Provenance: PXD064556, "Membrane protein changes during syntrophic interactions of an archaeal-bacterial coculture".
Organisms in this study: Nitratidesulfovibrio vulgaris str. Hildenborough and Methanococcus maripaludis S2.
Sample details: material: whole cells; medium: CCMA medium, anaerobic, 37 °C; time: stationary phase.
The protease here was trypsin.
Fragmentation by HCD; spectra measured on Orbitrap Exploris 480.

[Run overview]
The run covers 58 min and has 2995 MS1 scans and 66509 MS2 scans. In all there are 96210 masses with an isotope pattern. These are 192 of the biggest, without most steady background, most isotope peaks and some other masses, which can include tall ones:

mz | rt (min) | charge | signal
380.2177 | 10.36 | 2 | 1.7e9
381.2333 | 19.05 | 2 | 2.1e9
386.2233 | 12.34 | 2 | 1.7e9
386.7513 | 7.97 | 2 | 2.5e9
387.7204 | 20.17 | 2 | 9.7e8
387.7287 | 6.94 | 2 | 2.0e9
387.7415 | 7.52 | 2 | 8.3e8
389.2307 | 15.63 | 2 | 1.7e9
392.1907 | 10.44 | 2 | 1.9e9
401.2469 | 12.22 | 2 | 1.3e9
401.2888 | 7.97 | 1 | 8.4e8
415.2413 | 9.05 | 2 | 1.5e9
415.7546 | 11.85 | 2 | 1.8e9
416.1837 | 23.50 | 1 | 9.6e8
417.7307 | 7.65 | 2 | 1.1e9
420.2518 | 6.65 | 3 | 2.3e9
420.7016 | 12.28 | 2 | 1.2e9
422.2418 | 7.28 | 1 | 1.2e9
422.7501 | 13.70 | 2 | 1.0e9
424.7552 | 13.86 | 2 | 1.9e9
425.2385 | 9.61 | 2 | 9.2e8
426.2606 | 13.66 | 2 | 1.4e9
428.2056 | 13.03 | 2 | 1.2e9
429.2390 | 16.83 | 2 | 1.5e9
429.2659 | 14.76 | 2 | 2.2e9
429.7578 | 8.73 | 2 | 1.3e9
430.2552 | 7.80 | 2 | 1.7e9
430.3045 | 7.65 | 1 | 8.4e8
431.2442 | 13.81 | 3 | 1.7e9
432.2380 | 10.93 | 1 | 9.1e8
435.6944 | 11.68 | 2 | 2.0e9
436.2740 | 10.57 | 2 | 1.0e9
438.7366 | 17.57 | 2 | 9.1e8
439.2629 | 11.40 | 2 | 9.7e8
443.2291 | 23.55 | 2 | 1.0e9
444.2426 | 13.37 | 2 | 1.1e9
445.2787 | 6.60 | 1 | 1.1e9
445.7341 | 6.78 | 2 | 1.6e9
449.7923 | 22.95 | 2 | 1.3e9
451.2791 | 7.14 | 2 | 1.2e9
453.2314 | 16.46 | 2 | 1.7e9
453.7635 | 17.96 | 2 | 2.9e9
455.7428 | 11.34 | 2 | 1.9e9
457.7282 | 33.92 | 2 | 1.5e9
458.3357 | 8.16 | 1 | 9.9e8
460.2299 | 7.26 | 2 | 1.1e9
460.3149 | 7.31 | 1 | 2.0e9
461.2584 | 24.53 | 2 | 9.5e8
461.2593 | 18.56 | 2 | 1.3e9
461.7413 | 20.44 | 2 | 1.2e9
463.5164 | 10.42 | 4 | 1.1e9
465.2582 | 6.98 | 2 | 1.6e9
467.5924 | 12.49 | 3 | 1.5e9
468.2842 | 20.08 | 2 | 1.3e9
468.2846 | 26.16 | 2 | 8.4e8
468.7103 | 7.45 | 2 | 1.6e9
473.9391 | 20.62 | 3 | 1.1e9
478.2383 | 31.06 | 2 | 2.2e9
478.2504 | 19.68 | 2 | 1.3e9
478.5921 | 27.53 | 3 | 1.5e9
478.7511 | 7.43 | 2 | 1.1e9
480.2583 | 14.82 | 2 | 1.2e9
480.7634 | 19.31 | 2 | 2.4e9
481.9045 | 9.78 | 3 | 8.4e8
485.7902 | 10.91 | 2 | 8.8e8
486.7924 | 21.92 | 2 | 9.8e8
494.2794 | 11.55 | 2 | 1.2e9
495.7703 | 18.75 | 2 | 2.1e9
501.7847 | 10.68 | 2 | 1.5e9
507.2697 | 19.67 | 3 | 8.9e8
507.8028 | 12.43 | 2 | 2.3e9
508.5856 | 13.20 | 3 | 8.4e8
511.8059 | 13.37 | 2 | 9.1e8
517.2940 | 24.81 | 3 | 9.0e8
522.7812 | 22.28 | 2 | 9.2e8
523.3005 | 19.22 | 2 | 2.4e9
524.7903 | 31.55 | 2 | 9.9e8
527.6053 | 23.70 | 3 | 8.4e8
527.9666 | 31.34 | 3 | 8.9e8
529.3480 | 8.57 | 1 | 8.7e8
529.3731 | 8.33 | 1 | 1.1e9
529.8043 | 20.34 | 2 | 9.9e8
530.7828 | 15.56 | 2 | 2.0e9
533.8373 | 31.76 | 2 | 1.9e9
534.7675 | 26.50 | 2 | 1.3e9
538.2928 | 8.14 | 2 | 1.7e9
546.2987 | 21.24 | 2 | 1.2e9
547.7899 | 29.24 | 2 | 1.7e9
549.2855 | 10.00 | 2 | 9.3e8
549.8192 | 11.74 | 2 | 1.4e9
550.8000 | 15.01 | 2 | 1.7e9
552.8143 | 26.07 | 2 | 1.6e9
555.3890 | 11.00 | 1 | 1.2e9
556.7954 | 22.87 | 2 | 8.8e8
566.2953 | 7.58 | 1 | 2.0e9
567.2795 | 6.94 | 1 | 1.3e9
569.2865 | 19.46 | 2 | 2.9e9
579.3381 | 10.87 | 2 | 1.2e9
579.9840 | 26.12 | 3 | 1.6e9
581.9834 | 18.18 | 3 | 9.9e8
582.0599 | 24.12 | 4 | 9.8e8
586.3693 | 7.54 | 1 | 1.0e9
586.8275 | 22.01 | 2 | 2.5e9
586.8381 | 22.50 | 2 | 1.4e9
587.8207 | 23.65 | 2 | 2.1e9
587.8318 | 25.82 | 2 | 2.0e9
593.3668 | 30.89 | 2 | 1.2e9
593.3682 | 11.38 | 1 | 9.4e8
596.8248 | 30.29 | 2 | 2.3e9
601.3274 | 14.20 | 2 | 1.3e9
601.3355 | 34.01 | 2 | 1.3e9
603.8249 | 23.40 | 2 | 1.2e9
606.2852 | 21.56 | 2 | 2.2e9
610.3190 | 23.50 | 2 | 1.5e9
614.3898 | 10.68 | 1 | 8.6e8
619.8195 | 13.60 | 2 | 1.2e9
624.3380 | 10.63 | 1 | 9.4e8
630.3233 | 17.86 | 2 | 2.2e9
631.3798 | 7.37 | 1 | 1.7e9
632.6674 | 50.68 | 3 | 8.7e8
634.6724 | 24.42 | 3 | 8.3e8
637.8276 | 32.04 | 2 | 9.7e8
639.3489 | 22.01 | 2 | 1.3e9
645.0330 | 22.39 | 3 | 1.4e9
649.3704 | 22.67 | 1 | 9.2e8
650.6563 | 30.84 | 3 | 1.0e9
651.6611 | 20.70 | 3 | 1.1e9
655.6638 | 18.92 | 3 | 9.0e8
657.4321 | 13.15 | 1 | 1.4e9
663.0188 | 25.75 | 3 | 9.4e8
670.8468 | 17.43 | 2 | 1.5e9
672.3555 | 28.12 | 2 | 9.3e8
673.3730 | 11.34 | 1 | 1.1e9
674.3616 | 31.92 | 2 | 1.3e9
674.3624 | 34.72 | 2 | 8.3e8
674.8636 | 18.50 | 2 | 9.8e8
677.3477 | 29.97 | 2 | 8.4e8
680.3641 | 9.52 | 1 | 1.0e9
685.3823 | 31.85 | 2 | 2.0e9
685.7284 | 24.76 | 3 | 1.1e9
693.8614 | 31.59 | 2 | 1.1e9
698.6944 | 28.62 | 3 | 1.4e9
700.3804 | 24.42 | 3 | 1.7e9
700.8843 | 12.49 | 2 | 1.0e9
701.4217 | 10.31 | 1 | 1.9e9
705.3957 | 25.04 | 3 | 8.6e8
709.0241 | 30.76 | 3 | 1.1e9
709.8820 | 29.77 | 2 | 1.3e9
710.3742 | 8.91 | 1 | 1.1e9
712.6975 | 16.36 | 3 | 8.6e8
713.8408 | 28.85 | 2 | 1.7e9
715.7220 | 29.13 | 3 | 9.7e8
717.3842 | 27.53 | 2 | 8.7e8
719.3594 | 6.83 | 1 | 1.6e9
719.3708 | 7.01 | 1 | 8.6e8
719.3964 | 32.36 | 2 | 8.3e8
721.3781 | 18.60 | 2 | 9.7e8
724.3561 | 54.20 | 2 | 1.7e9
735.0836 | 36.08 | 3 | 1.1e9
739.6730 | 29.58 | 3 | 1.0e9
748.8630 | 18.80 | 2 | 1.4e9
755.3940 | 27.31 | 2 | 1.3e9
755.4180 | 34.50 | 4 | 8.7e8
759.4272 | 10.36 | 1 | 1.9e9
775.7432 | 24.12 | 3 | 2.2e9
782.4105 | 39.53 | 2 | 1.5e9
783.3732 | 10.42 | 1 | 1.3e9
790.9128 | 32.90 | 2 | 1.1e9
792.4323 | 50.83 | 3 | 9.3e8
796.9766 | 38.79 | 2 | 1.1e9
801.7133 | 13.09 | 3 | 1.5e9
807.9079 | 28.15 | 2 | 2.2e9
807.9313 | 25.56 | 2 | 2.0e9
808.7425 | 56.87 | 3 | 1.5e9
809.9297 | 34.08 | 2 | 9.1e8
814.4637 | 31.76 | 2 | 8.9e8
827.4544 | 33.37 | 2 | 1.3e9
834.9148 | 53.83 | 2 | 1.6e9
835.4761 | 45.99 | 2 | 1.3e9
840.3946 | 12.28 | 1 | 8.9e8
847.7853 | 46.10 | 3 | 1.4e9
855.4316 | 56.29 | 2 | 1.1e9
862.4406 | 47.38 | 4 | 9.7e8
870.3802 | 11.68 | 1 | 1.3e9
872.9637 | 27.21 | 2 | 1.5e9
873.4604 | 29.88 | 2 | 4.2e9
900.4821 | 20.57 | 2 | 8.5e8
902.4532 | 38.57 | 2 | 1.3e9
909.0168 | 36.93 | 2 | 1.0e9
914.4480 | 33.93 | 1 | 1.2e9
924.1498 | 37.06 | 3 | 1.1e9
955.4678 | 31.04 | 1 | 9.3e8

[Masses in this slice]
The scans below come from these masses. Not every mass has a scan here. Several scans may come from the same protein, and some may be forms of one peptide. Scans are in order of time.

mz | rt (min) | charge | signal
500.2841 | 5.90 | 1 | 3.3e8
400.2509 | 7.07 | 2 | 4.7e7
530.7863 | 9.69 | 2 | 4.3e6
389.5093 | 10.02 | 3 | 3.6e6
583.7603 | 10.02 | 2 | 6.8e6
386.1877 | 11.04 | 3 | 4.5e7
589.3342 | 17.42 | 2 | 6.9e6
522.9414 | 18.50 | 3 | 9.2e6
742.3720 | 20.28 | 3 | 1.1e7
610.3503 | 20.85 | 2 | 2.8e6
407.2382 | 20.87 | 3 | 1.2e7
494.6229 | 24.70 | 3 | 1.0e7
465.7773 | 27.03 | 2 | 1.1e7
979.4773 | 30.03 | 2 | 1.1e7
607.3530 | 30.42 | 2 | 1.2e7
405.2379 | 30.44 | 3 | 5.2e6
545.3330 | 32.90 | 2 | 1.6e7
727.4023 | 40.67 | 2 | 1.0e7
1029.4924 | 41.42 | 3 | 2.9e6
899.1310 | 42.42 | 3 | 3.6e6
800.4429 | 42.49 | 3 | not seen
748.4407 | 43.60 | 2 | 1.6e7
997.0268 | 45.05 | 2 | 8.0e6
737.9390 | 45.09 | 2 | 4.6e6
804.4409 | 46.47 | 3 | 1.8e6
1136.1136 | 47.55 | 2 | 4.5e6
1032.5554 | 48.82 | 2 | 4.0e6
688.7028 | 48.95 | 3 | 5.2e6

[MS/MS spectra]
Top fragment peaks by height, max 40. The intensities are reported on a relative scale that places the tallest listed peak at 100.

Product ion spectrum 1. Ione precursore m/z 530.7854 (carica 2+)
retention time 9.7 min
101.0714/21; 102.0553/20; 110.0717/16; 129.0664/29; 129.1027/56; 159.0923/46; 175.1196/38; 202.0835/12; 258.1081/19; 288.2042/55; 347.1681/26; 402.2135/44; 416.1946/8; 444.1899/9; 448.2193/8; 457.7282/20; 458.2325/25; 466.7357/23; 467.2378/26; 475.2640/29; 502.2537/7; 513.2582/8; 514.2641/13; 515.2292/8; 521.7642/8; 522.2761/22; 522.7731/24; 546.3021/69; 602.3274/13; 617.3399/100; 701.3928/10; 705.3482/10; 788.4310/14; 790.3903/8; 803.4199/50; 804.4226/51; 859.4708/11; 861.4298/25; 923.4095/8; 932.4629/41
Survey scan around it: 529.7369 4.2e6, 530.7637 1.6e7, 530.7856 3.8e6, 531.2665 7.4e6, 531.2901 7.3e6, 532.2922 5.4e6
Candidate: KAANEMLQR
Conf.: 0.99
Could also be: none found
Source protein: DNA 3'-5' helicase (DVU_0156, Q72FQ7, Nitratidesulfovibrio vulgaris)
What each peak is:
- 101.0714: Q immonium
- 102.0553: E immonium
- 175.1196: y1
- 457.7282: y8-H2O 2+
- 466.7357: y8 2+
- 467.2378: y8 2+ isotope
- 514.2641: b5
- 522.2761: precursor-NH3 2+
- 522.7731: precursor-NH3 2+ isotope
- 790.3903: y6
- 861.4298: y7
- 932.4629: y8
Probably co-isolated: GAEWAAKGDR/2 at m/z 530.76, with b2 129.0664, b3 258.1081, y3 347.1681, b4 444.1899, y4 475.2640, b5 515.2292, y5 546.3021, y6 617.3399, y7 803.4199

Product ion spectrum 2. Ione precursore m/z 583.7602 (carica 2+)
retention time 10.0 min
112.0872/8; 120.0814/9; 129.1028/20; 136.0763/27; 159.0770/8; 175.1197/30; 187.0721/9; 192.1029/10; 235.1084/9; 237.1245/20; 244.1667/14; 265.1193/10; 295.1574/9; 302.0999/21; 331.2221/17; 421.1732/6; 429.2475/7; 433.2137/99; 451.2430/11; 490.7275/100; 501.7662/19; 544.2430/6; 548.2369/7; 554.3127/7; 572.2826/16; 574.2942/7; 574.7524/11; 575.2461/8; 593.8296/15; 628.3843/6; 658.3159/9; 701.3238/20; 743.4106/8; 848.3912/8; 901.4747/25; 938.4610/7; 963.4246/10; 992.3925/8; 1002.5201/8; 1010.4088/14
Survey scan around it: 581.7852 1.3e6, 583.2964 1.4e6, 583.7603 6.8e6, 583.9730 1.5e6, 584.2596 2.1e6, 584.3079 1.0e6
Candidate: ADDFEEERR
Conf.: 0.99
Could also be: none found
Source protein: DNA 3'-5' helicase (DVU_0156, Q72FQ7, Nitratidesulfovibrio vulgaris)
What each peak is:
- 112.0872: R-NH3 immonium
- 120.0814: F immonium
- 159.0770: a2
- 175.1197: y1
- 187.0721: b2
- 295.1574: y4 2+
- 302.0999: b3
- 331.2221: y2
- 433.2137: y6 2+
- 490.7275: y7 2+
- 548.2369: y8 2+
- 572.2826: y4-NH3
- 574.7524: precursor-H2O 2+
- 575.2461: precursor-NH3 2+
- 701.3238: y5-NH3
- 848.3912: y6-NH3
- 963.4246: y7-NH3
- 992.3925: b8

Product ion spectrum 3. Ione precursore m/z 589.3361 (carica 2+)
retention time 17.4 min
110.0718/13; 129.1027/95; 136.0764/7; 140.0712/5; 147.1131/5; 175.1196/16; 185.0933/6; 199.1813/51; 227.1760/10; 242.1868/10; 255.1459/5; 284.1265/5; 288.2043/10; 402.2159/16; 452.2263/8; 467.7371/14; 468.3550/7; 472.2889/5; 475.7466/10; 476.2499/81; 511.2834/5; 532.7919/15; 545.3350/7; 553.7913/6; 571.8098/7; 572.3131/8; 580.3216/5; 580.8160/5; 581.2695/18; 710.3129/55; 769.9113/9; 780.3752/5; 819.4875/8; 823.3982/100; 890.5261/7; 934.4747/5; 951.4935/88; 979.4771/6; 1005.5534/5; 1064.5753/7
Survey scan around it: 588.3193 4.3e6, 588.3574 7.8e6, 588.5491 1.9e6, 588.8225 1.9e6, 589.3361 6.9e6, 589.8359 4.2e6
Candidate: IIKLEENYR
Conf.: 0.99
Could also be: none found
Source protein: DNA 3'-5' helicase (DVU_0156, Q72FQ7, Nitratidesulfovibrio vulgaris)
What each peak is:
- 136.0764: Y immonium
- 175.1196: y1
- 199.1813: a2
- 227.1760: b2
- 242.1868: int IK
- 452.2263: y3
- 467.7371: y7-NH3 2+
- 468.3550: b4
- 476.2499: y7 2+
- 532.7919: y8 2+
- 580.8160: precursor-NH3 2+
- 581.2695: y4
- 710.3129: y5
- 823.3982: y6
- 951.4935: y7
- 1064.5753: y8
Probably co-isolated: QTPDALHDAPLHTPVR/3 at m/z 589.98, with y4 472.2889, y7 819.4875, y8 890.5261, y9 1005.5534

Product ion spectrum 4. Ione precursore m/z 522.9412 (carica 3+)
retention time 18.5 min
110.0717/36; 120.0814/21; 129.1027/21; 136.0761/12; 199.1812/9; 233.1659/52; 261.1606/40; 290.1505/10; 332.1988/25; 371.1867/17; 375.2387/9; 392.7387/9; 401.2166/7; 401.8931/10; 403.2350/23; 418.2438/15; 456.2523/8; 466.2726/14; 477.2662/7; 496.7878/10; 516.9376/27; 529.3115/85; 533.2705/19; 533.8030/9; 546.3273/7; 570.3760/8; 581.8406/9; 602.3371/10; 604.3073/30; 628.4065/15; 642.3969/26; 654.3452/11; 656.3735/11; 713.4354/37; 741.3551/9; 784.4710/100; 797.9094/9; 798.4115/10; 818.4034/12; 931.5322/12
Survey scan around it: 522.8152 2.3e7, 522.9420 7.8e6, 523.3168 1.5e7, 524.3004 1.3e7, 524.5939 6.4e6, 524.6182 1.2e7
Candidate: EAYHLLVHADGVSR
Conf.: 0.99
Could also be: none found
Source protein: DNA 3'-5' helicase (DVU_0156, Q72FQ7, Nitratidesulfovibrio vulgaris)
What each peak is:
- 110.0717: H immonium
- 136.0761: Y immonium
- 371.1867: y7 2+
- 401.2166: y4-NH3
- 401.8931: y11 3+
- 418.2438: y4
- 477.2662: y9 2+
- 516.9376: precursor-H2O 3+
- 533.2705: y5
- 533.8030: y10 2+
- 602.3371: y11 2+
- 604.3073: y6
Probably co-isolated: LFAAIPERK/2 at m/z 522.81, with b2 261.1606, b3 332.1988, b4 403.2350, y4 529.3115, y5 642.3969, y6 713.4354, y7 784.4710

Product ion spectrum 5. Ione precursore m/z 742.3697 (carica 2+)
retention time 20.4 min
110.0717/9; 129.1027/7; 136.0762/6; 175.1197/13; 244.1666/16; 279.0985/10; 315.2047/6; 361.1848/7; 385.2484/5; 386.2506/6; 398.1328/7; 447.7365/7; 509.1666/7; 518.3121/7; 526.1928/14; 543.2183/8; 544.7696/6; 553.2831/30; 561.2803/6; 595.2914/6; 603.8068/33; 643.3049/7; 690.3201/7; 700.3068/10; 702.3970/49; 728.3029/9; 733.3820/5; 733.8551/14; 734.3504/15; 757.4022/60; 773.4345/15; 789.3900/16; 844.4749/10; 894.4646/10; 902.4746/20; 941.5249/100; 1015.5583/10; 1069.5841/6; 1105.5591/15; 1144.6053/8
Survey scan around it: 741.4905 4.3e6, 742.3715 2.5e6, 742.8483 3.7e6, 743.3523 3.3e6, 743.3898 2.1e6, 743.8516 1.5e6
Candidate: GEGGNQPAAPSPFVR
Conf.: 0.99
Could also be: none found
Source protein: DNA 3'-5' helicase (DVU_0156, Q72FQ7, Nitratidesulfovibrio vulgaris)
What each peak is:
- 175.1197: y1
- 398.1328: b5-NH3
- 518.3121: y4
- 526.1928: b6-NH3
- 543.2183: b6
- 702.3970: y6
- 733.8551: precursor-NH3 2+
- 734.3504: precursor-NH3 2+ isotope
- 773.4345: y7
- 844.4749: y8
- 941.5249: y9
- 1069.5841: y10

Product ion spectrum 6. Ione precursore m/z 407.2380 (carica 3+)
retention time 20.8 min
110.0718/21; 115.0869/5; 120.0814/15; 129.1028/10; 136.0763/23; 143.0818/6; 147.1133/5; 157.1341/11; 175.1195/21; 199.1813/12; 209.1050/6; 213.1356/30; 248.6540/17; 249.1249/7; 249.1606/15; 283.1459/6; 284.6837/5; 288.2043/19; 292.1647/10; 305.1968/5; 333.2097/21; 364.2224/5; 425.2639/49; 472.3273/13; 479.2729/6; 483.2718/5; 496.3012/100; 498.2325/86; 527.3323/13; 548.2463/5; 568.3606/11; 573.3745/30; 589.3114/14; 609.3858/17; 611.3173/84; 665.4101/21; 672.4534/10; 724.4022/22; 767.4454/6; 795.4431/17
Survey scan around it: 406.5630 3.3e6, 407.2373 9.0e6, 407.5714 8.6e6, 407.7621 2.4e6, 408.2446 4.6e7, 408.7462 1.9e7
Candidate: ERPDLLAHLR
Conf.: 0.99
Could also be: none found
Source protein: DNA 3'-5' helicase (DVU_0156, Q72FQ7, Nitratidesulfovibrio vulgaris)
What each peak is:
- 110.0718: H immonium
- 175.1195: y1
- 209.1050: int AH
- 213.1356: y3 2+
- 248.6540: y4 2+
- 288.2043: y2
- 305.1968: y5 2+
- 364.2224: y9 3+
- 425.2639: y3
- 479.2729: y4-NH3
- 496.3012: y4
- 498.2325: b4
- 609.3858: y5
- 611.3173: b5
- 724.4022: b6
- 767.4454: a7
- 795.4431: b7

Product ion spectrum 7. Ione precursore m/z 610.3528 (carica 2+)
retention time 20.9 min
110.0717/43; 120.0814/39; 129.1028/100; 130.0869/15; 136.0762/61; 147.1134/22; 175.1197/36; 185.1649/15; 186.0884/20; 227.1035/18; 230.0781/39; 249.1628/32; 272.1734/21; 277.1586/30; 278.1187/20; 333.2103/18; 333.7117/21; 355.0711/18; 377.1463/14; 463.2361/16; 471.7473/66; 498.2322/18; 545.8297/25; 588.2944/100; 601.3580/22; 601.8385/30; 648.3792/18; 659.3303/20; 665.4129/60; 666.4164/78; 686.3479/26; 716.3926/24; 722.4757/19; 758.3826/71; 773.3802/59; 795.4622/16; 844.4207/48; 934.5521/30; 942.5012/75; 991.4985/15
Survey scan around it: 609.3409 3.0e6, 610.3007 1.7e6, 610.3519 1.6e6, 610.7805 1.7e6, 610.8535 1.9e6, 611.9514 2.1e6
Candidate: ERPDLLAHLR
Conf.: 0.90
Could also be: none found
Source protein: DNA 3'-5' helicase (DVU_0156, Q72FQ7, Nitratidesulfovibrio vulgaris)
What each peak is:
- 110.0717: H immonium
- 175.1197: y1
- 498.2322: b4
- 545.8297: y9 2+
- 601.8385: precursor-NH3 2+
- 722.4757: y6
- 934.5521: y8

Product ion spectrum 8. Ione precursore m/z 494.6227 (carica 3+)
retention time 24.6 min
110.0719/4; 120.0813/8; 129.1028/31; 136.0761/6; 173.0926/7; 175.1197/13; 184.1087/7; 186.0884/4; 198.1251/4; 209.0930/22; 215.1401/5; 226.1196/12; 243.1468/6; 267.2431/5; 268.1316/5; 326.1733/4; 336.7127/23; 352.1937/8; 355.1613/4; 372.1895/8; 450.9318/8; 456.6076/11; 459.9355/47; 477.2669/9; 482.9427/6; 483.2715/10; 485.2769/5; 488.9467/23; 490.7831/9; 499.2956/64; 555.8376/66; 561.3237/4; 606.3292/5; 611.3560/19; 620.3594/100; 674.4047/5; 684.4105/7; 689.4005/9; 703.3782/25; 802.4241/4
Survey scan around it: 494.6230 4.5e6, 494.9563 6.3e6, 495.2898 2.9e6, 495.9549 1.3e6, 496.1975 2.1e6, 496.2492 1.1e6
Candidate: NKELPLDEVLRR
Conf.: 0.99
Could also be: none found
Source protein: DNA 3'-5' helicase (DVU_0156, Q72FQ7, Nitratidesulfovibrio vulgaris)
What each peak is:
- 175.1197: y1
- 226.1196: b2-NH3
- 243.1468: b2
- 326.1733: int PLD
- 336.7127: y5 2+
- 355.1613: b3-NH3
- 372.1895: b3
- 456.6076: y11 3+
- 485.2769: b4
- 488.9467: precursor-NH3 3+
- 490.7831: y8-NH3 2+
- 499.2956: y8 2+
- 555.8376: y9 2+
- 611.3560: y10-H2O 2+
- 620.3594: y10 2+
- 684.4105: y11 2+

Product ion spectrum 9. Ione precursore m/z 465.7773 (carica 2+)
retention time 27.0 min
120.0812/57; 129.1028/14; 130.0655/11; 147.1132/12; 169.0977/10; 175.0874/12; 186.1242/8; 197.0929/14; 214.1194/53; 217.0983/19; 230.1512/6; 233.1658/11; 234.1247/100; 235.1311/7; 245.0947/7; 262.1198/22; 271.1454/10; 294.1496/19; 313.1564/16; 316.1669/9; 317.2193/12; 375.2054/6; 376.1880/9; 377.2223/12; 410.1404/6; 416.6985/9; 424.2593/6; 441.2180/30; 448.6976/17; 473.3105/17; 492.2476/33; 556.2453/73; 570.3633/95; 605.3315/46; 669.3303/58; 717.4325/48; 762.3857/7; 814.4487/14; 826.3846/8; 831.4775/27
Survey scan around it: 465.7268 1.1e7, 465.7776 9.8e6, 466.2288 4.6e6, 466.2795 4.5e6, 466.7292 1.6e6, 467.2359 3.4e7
Candidate: VNFPGVGLK
Conf.: 0.99
Could also be: none found
Source protein: DNA 3'-5' helicase (DVU_0156, Q72FQ7, Nitratidesulfovibrio vulgaris)
What each peak is:
- 120.0812: F immonium
- 129.1028: y1-H2O
- 147.1132: y1
- 186.1242: a2
- 197.0929: b2-NH3
- 214.1194: b2
- 234.1247: int NF-CO
- 262.1198: int NF
- 317.2193: y3
- 424.2593: int PGVGL
- 441.2180: b4-NH3
- 473.3105: y5
- 570.3633: y6
- 717.4325: y7
- 814.4487: y8-NH3
- 831.4775: y8

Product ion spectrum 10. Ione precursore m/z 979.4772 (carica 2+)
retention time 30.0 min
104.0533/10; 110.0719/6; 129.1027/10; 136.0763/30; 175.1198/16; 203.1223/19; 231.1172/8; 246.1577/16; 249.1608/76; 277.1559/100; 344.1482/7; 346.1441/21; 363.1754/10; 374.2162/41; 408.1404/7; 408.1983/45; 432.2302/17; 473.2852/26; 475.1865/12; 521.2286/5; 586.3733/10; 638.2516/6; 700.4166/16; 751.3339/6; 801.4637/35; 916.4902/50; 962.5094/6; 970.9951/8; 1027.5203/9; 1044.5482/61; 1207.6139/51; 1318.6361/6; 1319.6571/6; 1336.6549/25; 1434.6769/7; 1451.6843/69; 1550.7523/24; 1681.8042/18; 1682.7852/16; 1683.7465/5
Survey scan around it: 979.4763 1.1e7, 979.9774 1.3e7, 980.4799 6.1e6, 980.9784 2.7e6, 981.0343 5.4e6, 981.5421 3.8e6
Candidate: YIMVDEYQDTNLVQAR
Conf.: 0.99
Could also be: none found
Source protein: DNA 3'-5' helicase (DVU_0156, Q72FQ7, Nitratidesulfovibrio vulgaris)
What each peak is:
- 104.0533: M immonium
- 136.0763: Y immonium
- 175.1198: y1
- 203.1223: int MV-CO
- 231.1172: int MV
- 246.1577: y2
- 249.1608: a2
- 277.1559: b2
- 344.1482: int VDE
- 346.1441: int MVD
- 374.2162: y3
- 408.1404: int DEY
- 408.1983: b3
- 473.2852: y4
- 475.1865: int MVDE
- 586.3733: y5
- 700.4166: y6
- 751.3339: b6
- 801.4637: y7
- 916.4902: y8
- 1027.5203: y9-NH3
- 1044.5482: y9
- 1207.6139: y10
- 1318.6361: y11-H2O
- 1336.6549: y11
- 1451.6843: y12
- 1550.7523: y13
- 1681.8042: y14

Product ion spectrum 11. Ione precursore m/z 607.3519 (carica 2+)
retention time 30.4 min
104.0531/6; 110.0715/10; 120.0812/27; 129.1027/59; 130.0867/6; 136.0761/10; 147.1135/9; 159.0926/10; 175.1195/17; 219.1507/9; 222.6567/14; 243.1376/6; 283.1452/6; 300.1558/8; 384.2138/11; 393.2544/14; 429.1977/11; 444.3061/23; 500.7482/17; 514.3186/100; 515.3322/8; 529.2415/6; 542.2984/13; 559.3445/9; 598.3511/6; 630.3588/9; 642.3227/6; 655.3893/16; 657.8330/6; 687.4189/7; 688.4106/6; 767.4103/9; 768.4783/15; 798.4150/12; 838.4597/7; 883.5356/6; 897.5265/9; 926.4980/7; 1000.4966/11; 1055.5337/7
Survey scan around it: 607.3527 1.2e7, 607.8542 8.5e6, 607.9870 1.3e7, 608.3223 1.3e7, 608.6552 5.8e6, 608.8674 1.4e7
Candidate: ADLELLDRLR
Conf.: 0.99
Could also be: none found
Source protein: DNA 3'-5' helicase (DVU_0156, Q72FQ7, Nitratidesulfovibrio vulgaris)
What each peak is:
- 175.1195: y1
- 300.1558: b3
- 393.2544: y6 2+
- 429.1977: b4
- 444.3061: y3
- 514.3186: y8 2+
- 598.3511: precursor-H2O 2+
- 655.3893: y5-NH3
- 768.4783: y6-NH3
- 897.5265: y7-NH3
- 926.4980: b8
Probably co-isolated: AARDDIVGWAHDVRGAI/3 at m/z 607.98, with y5 515.3322, b5 529.2415, y6 630.3588, b6 642.3227, b8 798.4150, y8 838.4597, b10 1055.5337

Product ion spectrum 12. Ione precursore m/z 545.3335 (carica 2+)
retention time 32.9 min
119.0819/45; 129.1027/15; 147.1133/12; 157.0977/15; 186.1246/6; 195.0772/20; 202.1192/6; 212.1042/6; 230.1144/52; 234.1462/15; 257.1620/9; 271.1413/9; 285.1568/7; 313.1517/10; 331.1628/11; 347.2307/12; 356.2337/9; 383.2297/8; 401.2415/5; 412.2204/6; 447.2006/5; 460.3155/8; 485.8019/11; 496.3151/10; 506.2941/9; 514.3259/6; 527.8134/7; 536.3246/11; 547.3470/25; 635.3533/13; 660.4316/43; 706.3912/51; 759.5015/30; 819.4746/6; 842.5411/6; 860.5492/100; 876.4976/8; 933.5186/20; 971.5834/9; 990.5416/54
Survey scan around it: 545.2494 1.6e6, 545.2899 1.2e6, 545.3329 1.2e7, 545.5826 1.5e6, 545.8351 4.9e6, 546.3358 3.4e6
Candidate: TQTVLSLLSK
Conf.: 0.99
Could also be: none found
Source protein: DNA 3'-5' helicase (DVU_0156, Q72FQ7, Nitratidesulfovibrio vulgaris)
What each peak is:
- 129.1027: y1-H2O
- 147.1133: y1
- 202.1192: a2
- 212.1042: b2-H2O
- 230.1144: b2
- 234.1462: y2
- 313.1517: b3-H2O
- 331.1628: b3
- 347.2307: y3
- 401.2415: int TVLS
- 412.2204: b4-H2O
- 460.3155: y4
- 485.8019: y9-H2O 2+
- 536.3246: precursor-H2O 2+
- 547.3470: y5
- 660.4316: y6
- 759.5015: y7
- 842.5411: y8-H2O
- 860.5492: y8
- 971.5834: y9-NH3

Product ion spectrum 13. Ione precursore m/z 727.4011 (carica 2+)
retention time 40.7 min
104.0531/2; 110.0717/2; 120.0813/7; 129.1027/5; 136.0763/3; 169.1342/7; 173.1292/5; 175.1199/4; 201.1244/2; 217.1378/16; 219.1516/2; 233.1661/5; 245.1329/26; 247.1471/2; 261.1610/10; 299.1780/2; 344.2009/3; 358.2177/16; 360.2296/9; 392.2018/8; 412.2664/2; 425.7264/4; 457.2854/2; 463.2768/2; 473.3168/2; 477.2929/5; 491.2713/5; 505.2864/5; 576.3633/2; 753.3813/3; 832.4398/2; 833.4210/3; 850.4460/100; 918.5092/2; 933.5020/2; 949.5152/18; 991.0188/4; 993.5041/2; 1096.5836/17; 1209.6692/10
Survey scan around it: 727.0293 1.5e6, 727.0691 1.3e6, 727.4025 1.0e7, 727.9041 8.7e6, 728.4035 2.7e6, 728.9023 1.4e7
Candidate: LMLFVPSSLYQR
Conf.: 0.99
Could also be: none found
Source protein: DNA 3'-5' helicase (DVU_0156, Q72FQ7, Nitratidesulfovibrio vulgaris)
What each peak is:
- 104.0531: M immonium
- 120.0813: F immonium
- 136.0763: Y immonium
- 173.1292: int SL-CO
- 175.1199: y1
- 201.1244: int SL
- 217.1378: a2
- 219.1516: int FV-CO
- 233.1661: int LF-CO
- 245.1329: b2
- 247.1471: int FV
- 261.1610: int LF
- 344.2009: int FVP
- 358.2177: b3
- 360.2296: int LFV
- 392.2018: int MLF
- 425.7264: y7 2+
- 457.2854: int LFVP
- 477.2929: a4
- 491.2713: int MLFV
- 505.2864: b4
- 832.4398: y7-H2O
- 833.4210: y7-NH3
- 850.4460: y7
- 949.5152: y8
- 1096.5836: y9
- 1209.6692: y10

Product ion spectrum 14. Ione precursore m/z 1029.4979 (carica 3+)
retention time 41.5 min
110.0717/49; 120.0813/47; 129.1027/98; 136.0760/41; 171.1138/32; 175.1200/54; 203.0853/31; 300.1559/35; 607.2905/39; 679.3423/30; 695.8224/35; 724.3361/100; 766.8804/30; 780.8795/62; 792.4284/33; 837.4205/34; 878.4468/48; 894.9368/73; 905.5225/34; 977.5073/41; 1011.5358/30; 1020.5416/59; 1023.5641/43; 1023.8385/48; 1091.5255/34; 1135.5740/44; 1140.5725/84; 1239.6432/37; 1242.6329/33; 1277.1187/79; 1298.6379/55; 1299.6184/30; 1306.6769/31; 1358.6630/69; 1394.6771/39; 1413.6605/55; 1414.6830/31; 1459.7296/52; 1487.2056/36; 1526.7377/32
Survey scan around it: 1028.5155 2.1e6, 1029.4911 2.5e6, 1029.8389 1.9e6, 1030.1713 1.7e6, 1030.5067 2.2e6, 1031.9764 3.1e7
Candidate: IGEAYAEYRAEHGLLDYDDLLFEVER
Conf.: 0.99
Could also be: none found
Source protein: DNA 3'-5' helicase (DVU_0156, Q72FQ7, Nitratidesulfovibrio vulgaris)
What each peak is:
- 110.0717: H immonium
- 120.0813: F immonium
- 136.0760: Y immonium
- 171.1138: b2
- 175.1200: y1
- 300.1559: b3
- 679.3423: y5
- 695.8224: b12 2+
- 724.3361: b13 2+
- 780.8795: b14 2+
- 792.4284: y6
- 837.4205: b15 2+
- 894.9368: b16 2+
- 905.5225: y7
- 1020.5416: y8
- 1135.5740: y9
- 1277.1187: y21 2+
- 1298.6379: y10
- 1358.6630: y22 2+
- 1413.6605: y11
- 1487.2056: y25 2+
- 1526.7377: y12

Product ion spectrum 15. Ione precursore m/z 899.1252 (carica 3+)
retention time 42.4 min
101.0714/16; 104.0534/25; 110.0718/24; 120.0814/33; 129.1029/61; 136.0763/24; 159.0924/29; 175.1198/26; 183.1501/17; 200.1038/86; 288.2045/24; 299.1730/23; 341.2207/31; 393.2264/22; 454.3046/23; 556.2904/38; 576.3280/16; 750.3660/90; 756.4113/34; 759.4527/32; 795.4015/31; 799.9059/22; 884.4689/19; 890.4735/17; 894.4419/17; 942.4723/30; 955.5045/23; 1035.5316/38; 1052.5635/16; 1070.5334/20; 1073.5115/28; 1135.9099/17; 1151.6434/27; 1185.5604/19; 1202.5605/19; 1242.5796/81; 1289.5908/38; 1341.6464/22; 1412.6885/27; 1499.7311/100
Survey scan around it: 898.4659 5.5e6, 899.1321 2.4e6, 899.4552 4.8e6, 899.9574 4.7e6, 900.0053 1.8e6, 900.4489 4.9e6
Candidate: LVQLLAGEGGNVMAVGDDAQSIYAFR at M+1
Conf.: 0.98
Could also be: none found
Source protein: DNA 3'-5' helicase (DVU_0156, Q72FQ7, Nitratidesulfovibrio vulgaris)
What each peak is:
- 101.0714: Q immonium
- 104.0534: M immonium
- 120.0814: F immonium
- 136.0763: Y immonium
- 175.1198: y1
- 200.1038: int AQ
- 341.2207: b3
- 393.2264: y3
- 454.3046: b4
- 556.2904: y4
- 756.4113: y6
- 884.4689: y7
- 955.5045: y8
- 1070.5334: y9
- 1151.6434: b12
- 1185.5604: y10
- 1242.5796: y11
- 1341.6464: y12
- 1412.6885: y13

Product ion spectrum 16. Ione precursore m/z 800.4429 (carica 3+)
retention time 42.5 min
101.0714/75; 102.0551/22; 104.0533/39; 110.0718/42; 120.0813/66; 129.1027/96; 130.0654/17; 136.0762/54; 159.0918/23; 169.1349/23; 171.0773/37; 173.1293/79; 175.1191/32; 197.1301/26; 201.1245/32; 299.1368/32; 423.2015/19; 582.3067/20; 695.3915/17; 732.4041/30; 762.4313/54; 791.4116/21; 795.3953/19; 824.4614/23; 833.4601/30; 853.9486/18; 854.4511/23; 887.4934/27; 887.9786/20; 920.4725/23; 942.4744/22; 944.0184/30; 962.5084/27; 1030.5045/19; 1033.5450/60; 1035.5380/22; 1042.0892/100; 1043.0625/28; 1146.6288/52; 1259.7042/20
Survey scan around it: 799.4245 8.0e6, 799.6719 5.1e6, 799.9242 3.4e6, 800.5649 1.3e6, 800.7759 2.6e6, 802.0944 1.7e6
Candidate: STQPVLDLTNAILAEAPQAYRK
Conf.: 0.90
Could also be: none found
Source protein: DNA 3'-5' helicase (DVU_0156, Q72FQ7, Nitratidesulfovibrio vulgaris)
What each peak is:
- 101.0714: Q immonium
- 102.0551: E immonium
- 129.1027: y1-H2O
- 136.0762: Y immonium
- 171.0773: b2-H2O
- 299.1368: b3-H2O
- 762.4313: y6
- 833.4601: y7
- 854.4511: b8
- 887.4934: y16 2+
- 944.0184: y17 2+
- 962.5084: y8
- 1033.5450: y9
- 1042.0892: y19 2+
- 1146.6288: y10
- 1259.7042: y11

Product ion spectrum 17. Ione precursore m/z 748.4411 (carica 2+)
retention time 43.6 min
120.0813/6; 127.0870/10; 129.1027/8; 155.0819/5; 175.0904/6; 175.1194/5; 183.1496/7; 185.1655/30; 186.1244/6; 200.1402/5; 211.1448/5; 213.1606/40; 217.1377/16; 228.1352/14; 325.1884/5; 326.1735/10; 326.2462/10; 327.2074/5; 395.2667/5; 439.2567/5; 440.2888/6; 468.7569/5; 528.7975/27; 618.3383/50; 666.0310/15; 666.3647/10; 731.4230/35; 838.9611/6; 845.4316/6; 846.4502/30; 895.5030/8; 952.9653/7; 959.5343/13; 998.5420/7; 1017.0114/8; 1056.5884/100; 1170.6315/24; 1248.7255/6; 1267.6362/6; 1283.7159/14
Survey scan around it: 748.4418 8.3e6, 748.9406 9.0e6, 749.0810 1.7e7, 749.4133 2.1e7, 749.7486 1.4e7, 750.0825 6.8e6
Candidate: LVLNPLDLPAFQR
Conf.: 0.99
Could also be: none found
Source protein: DNA 3'-5' helicase (DVU_0156, Q72FQ7, Nitratidesulfovibrio vulgaris)
What each peak is:
- 120.0813: F immonium
- 175.1194: y1
- 183.1496: int PL-CO
- 185.1655: a2
- 200.1402: int LN-CO
- 211.1448: int PL
- 213.1606: b2
- 228.1352: int LN
- 325.1884: int LNP
- 326.1735: int PLD
- 326.2462: b3
- 439.2567: int PLDL
- 440.2888: b4
- 528.7975: y9 2+
- 618.3383: y5
- 731.4230: y6
- 846.4502: y7
- 959.5343: y8
- 1056.5884: y9
- 1170.6315: y10
- 1283.7159: y11

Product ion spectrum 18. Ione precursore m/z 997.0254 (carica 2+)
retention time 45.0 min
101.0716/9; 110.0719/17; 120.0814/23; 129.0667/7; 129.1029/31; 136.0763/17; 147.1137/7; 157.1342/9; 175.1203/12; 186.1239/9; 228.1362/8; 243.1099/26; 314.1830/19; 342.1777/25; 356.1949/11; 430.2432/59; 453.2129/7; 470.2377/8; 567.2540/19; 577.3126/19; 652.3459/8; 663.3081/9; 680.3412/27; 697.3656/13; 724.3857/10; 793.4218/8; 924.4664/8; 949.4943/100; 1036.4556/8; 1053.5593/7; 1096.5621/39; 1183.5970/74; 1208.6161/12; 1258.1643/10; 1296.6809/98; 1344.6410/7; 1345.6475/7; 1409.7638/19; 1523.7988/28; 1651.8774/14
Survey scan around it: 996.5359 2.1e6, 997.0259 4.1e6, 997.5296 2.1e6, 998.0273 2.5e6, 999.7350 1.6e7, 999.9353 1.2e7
Candidate: GANVQNILSFPQFFPGTR
Conf.: 0.99
Could also be: none found
Source protein: DNA 3'-5' helicase (DVU_0156, Q72FQ7, Nitratidesulfovibrio vulgaris)
What each peak is:
- 101.0716: a2
- 120.0814: F immonium
- 129.0667: b2
- 175.1203: y1
- 228.1362: int VQ
- 243.1099: b3
- 314.1830: a4
- 342.1777: b4
- 356.1949: int QNI
- 430.2432: y4
- 453.2129: b5-NH3
- 470.2377: b5
- 567.2540: b6-NH3
- 577.3126: y5
- 680.3412: b7-NH3
- 697.3656: b7
- 724.3857: y6
- 793.4218: b8-NH3
- 949.4943: y8
- 1096.5621: y9
- 1183.5970: y10
- 1296.6809: y11
- 1409.7638: y12
- 1523.7988: y13
- 1651.8774: y14

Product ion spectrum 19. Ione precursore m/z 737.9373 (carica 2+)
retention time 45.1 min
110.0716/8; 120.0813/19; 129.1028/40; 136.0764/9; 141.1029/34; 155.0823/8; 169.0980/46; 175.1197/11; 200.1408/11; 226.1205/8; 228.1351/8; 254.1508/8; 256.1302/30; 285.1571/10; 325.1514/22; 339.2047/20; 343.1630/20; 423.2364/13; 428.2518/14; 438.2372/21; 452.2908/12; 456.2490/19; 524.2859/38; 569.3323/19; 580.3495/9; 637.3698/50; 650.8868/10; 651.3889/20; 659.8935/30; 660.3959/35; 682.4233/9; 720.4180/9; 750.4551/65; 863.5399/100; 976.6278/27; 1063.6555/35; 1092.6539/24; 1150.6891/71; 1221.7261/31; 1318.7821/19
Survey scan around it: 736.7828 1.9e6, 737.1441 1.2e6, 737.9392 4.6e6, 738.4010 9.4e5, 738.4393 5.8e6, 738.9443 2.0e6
Candidate: GVPASSILLLTFTR
Conf.: 0.99
Could also be: none found
Source protein: DNA 3'-5' helicase (DVU_0156, Q72FQ7, Nitratidesulfovibrio vulgaris)
What each peak is:
- 120.0813: F immonium
- 129.1028: a2
- 141.1029: int PA-CO
- 169.0980: int PA
- 175.1197: y1
- 254.1508: b3
- 256.1302: int PAS
- 343.1630: int PASS
- 423.2364: y3
- 456.2490: int PASSI
- 524.2859: y4
- 569.3323: int PASSIL
- 637.3698: y5
- 650.8868: y12-H2O 2+
- 659.8935: y12 2+
- 660.3959: y12 2+ isotope
- 750.4551: y6
- 863.5399: y7
- 976.6278: y8
- 1063.6555: y9
- 1150.6891: y10
- 1221.7261: y11
- 1318.7821: y12

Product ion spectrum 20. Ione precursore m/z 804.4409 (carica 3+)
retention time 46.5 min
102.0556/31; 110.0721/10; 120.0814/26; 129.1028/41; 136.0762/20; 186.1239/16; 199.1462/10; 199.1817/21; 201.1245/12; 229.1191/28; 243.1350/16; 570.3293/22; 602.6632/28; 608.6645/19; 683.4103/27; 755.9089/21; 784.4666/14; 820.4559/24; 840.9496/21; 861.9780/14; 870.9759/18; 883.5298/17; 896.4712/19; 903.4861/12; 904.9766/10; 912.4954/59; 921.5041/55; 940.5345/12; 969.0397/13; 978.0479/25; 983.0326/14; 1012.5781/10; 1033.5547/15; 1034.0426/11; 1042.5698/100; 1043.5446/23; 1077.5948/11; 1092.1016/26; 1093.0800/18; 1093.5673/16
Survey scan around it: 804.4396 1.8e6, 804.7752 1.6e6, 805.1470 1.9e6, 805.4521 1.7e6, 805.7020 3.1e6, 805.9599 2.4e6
Candidate: LLGYGVQGIAGGTFHAFAYSLLR
Conf.: 0.90
Could also be: none found
Source protein: DNA 3'-5' helicase (DVU_0156, Q72FQ7, Nitratidesulfovibrio vulgaris)
What each peak is:
- 110.0721: H immonium
- 120.0814: F immonium
- 136.0762: Y immonium
- 199.1817: a2
- 755.9089: y14 2+
- 840.9496: y16 2+
- 883.5298: b9-H2O
- 896.4712: y17-NH3 2+
- 904.9766: y17 2+
- 940.5345: y8
- 983.0326: y19 2+
- 1077.5948: y9
- 1093.0800: y21 2+

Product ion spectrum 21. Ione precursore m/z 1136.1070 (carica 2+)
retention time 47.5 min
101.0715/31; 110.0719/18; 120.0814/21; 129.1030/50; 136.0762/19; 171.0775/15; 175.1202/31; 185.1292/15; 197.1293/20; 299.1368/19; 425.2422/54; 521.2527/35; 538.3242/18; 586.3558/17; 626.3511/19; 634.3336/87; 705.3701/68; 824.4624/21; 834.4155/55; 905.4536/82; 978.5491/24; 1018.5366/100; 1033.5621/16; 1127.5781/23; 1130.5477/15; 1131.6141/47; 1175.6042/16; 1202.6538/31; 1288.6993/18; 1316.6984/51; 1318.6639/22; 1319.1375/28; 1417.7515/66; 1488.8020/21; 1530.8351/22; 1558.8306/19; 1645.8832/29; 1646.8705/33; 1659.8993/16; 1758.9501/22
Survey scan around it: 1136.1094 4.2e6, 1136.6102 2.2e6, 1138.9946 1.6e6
Against scan 16, the neutral mass is about 128.11 Da lighter. Shifted by that mass: that scan's y6 to 634.3336 (y5 here), y8 to 834.4155 (y7 here), y9 to 905.4536 (y8 here), y10 to 1018.5366 (y9 here), y11 to 1131.6141 (y10 here).
Candidate: STQPVLDLTNAILAEAPQAYR
Conf.: 0.99
Could also be: none found
Source protein: DNA 3'-5' helicase (DVU_0156, Q72FQ7, Nitratidesulfovibrio vulgaris)
What each peak is:
- 101.0715: Q immonium
- 136.0762: Y immonium
- 171.0775: b2-H2O
- 175.1202: y1
- 185.1292: int AI
- 197.1293: int PV
- 299.1368: b3-H2O
- 425.2422: int PVLD
- 538.3242: int PVLDL
- 626.3511: b6
- 634.3336: y5
- 705.3701: y6
- 834.4155: y7
- 905.4536: y8
- 1018.5366: y9
- 1033.5621: y19-NH3 2+
- 1131.6141: y10
- 1202.6538: y11
- 1316.6984: y12
- 1417.7515: y13
- 1530.8351: y14
- 1758.9501: y16

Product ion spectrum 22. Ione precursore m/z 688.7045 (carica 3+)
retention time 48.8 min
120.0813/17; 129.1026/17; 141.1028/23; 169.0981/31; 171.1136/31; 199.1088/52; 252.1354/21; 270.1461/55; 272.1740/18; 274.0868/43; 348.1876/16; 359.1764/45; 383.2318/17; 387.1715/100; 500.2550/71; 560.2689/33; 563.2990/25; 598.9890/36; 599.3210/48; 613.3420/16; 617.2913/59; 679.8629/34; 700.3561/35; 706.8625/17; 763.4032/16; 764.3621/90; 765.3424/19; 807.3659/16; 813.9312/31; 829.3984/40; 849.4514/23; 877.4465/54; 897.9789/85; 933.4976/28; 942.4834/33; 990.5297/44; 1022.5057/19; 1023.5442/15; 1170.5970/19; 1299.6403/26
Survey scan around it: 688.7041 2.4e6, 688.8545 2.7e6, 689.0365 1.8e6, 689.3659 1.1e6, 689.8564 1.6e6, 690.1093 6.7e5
Candidate: TPAPATLLEEVIEHYQPR
Conf.: 0.99
Could also be: none found
Source protein: DNA 3'-5' helicase (DVU_0156, Q72FQ7, Nitratidesulfovibrio vulgaris)
What each peak is:
- 141.1028: int PA-CO
- 169.0981: int PA
- 171.1136: a2
- 199.1088: b2
- 252.1354: b3-H2O
- 270.1461: b3
- 272.1740: y2
- 383.2318: int PATL
- 563.2990: y4
- 598.9890: y15 3+
- 599.3210: y15 3+ isotope
- 700.3561: y5
- 706.8625: y11 2+
- 763.4032: y12 2+
- 813.9312: y13 2+
- 829.3984: y6
- 849.4514: y14 2+
- 897.9789: y15 2+
- 933.4976: y16 2+
- 942.4834: y7
- 1023.5442: b10
- 1170.5970: y9
- 1299.6403: y10

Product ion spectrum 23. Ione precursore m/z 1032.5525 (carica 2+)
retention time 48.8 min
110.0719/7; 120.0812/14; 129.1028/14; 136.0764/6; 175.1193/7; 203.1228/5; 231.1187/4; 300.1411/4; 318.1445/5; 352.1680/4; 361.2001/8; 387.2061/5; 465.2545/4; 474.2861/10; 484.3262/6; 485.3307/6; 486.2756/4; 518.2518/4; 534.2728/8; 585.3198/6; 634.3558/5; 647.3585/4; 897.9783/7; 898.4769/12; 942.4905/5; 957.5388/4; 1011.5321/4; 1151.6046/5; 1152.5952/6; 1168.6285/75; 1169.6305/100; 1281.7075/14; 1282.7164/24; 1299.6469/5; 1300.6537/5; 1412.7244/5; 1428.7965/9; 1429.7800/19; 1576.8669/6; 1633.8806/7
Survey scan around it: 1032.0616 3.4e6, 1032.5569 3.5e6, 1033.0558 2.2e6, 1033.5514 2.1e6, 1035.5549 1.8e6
The same neutral mass as scan 22, at another charge and at about the same time. Recurring here: scan 22's y7, y10 and y15 2+.
Candidate: TPAPATLLEEVIEHYQPR
Conf.: 0.90
Could also be: none found
Source protein: DNA 3'-5' helicase (DVU_0156, Q72FQ7, Nitratidesulfovibrio vulgaris)
What each peak is:
- 110.0719: H immonium
- 136.0764: Y immonium
- 175.1193: y1
- 634.3558: b7-H2O
- 897.9783: y15 2+
- 898.4769: y15 2+ isotope
- 942.4905: y7
- 1152.5952: y9-H2O
- 1299.6469: y10
- 1300.6537: y10 isotope
- 1412.7244: y11
Probably co-isolated: VMSLGFFLPNGQQAVIWR/2 at m/z 1032.05, with b2 231.1187, y2 361.2001, y3 474.2861, y8 957.5388, y10 1168.6285, y11 1281.7075

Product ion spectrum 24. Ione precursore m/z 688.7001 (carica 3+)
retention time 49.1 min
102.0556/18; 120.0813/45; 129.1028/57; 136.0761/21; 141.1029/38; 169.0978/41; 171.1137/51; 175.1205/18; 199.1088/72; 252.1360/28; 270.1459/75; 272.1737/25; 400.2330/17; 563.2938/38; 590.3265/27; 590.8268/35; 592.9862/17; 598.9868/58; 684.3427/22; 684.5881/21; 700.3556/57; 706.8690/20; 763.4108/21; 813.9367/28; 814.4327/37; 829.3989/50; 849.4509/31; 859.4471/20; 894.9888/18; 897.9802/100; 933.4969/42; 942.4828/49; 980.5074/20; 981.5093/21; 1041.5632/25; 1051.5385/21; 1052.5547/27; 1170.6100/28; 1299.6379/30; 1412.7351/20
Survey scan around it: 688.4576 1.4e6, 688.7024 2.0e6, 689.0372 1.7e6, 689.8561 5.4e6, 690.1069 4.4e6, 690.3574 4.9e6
The same neutral mass as scan 23, at another charge and at about the same time. Shared peaks include that scan's y1, y7, y10, y11 and y15 2+.
Candidate: TPAPATLLEEVIEHYQPR
Conf.: 0.99
Could also be: none found
Source protein: DNA 3'-5' helicase (DVU_0156, Q72FQ7, Nitratidesulfovibrio vulgaris)
What each peak is:
- 102.0556: E immonium
- 136.0761: Y immonium
- 141.1029: int PA-CO
- 169.0978: int PA
- 171.1137: a2
- 175.1205: y1
- 199.1088: b2
- 252.1360: b3-H2O
- 270.1459: b3
- 272.1737: y2
- 400.2330: y3
- 563.2938: y4
- 598.9868: y15 3+
- 700.3556: y5
- 706.8690: y11 2+
- 763.4108: y12 2+
- 813.9367: y13 2+
- 814.4327: y13 2+ isotope
- 829.3989: y6
- 849.4509: y14 2+
- 897.9802: y15 2+
- 933.4969: y16 2+
- 942.4828: y7
- 1041.5632: y8
- 1170.6100: y9
- 1299.6379: y10
- 1412.7351: y11

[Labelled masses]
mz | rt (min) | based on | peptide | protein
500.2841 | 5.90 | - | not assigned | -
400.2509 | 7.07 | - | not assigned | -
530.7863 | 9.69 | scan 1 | KAANEMLQR | DNA 3'-5' helicase (Q72FQ7)
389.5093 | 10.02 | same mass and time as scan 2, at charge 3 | ADDFEEERR | DNA 3'-5' helicase (Q72FQ7)
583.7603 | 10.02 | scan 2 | ADDFEEERR | DNA 3'-5' helicase (Q72FQ7)
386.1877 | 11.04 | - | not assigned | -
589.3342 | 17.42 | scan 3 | IIKLEENYR | DNA 3'-5' helicase (Q72FQ7)
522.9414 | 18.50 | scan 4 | EAYHLLVHADGVSR | DNA 3'-5' helicase (Q72FQ7)
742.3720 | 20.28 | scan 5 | GEGGNQPAAPSPFVR | DNA 3'-5' helicase (Q72FQ7)
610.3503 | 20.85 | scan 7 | ERPDLLAHLR | DNA 3'-5' helicase (Q72FQ7)
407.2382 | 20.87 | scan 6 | ERPDLLAHLR | DNA 3'-5' helicase (Q72FQ7)
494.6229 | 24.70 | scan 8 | NKELPLDEVLRR | DNA 3'-5' helicase (Q72FQ7)
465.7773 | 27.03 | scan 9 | VNFPGVGLK | DNA 3'-5' helicase (Q72FQ7)
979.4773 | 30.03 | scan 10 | YIMVDEYQDTNLVQAR | DNA 3'-5' helicase (Q72FQ7)
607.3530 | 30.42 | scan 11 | ADLELLDRLR | DNA 3'-5' helicase (Q72FQ7)
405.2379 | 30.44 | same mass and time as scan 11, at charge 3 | ADLELLDRLR | DNA 3'-5' helicase (Q72FQ7)
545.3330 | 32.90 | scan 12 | TQTVLSLLSK | DNA 3'-5' helicase (Q72FQ7)
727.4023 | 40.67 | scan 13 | LMLFVPSSLYQR | DNA 3'-5' helicase (Q72FQ7)
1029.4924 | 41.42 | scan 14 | IGEAYAEYRAEHGLLDYDDLLFEVER | DNA 3'-5' helicase (Q72FQ7)
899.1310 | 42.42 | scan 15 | LVQLLAGEGGNVMAVGDDAQSIYAFR at M+1 | DNA 3'-5' helicase (Q72FQ7)
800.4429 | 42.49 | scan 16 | STQPVLDLTNAILAEAPQAYRK | DNA 3'-5' helicase (Q72FQ7)
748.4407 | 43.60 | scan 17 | LVLNPLDLPAFQR | DNA 3'-5' helicase (Q72FQ7)
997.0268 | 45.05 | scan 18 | GANVQNILSFPQFFPGTR | DNA 3'-5' helicase (Q72FQ7)
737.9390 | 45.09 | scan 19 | GVPASSILLLTFTR | DNA 3'-5' helicase (Q72FQ7)
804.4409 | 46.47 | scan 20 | LLGYGVQGIAGGTFHAFAYSLLR | DNA 3'-5' helicase (Q72FQ7)
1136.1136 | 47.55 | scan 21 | STQPVLDLTNAILAEAPQAYR | DNA 3'-5' helicase (Q72FQ7)
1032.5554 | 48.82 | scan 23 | TPAPATLLEEVIEHYQPR | DNA 3'-5' helicase (Q72FQ7)
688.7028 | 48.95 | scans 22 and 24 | TPAPATLLEEVIEHYQPR | DNA 3'-5' helicase (Q72FQ7)

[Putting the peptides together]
- Scans 1, 2, 3, 4, 5, 6, 7, 8, 9, 10, 11, 12, 13, 14, 15, 16, 17, 18, 19, 20, 21, 22, 23 and 24: 21 peptides of DNA 3'-5' helicase (DVU_0156, Q72FQ7, Nitratidesulfovibrio vulgaris). These scans cover residues 48-70, 74-96, 139-148, 151-202, 206-215, 220-310, 400-412, 452-461, 464-481, 567-575, 588-614 and 698-706 of its 719 residues.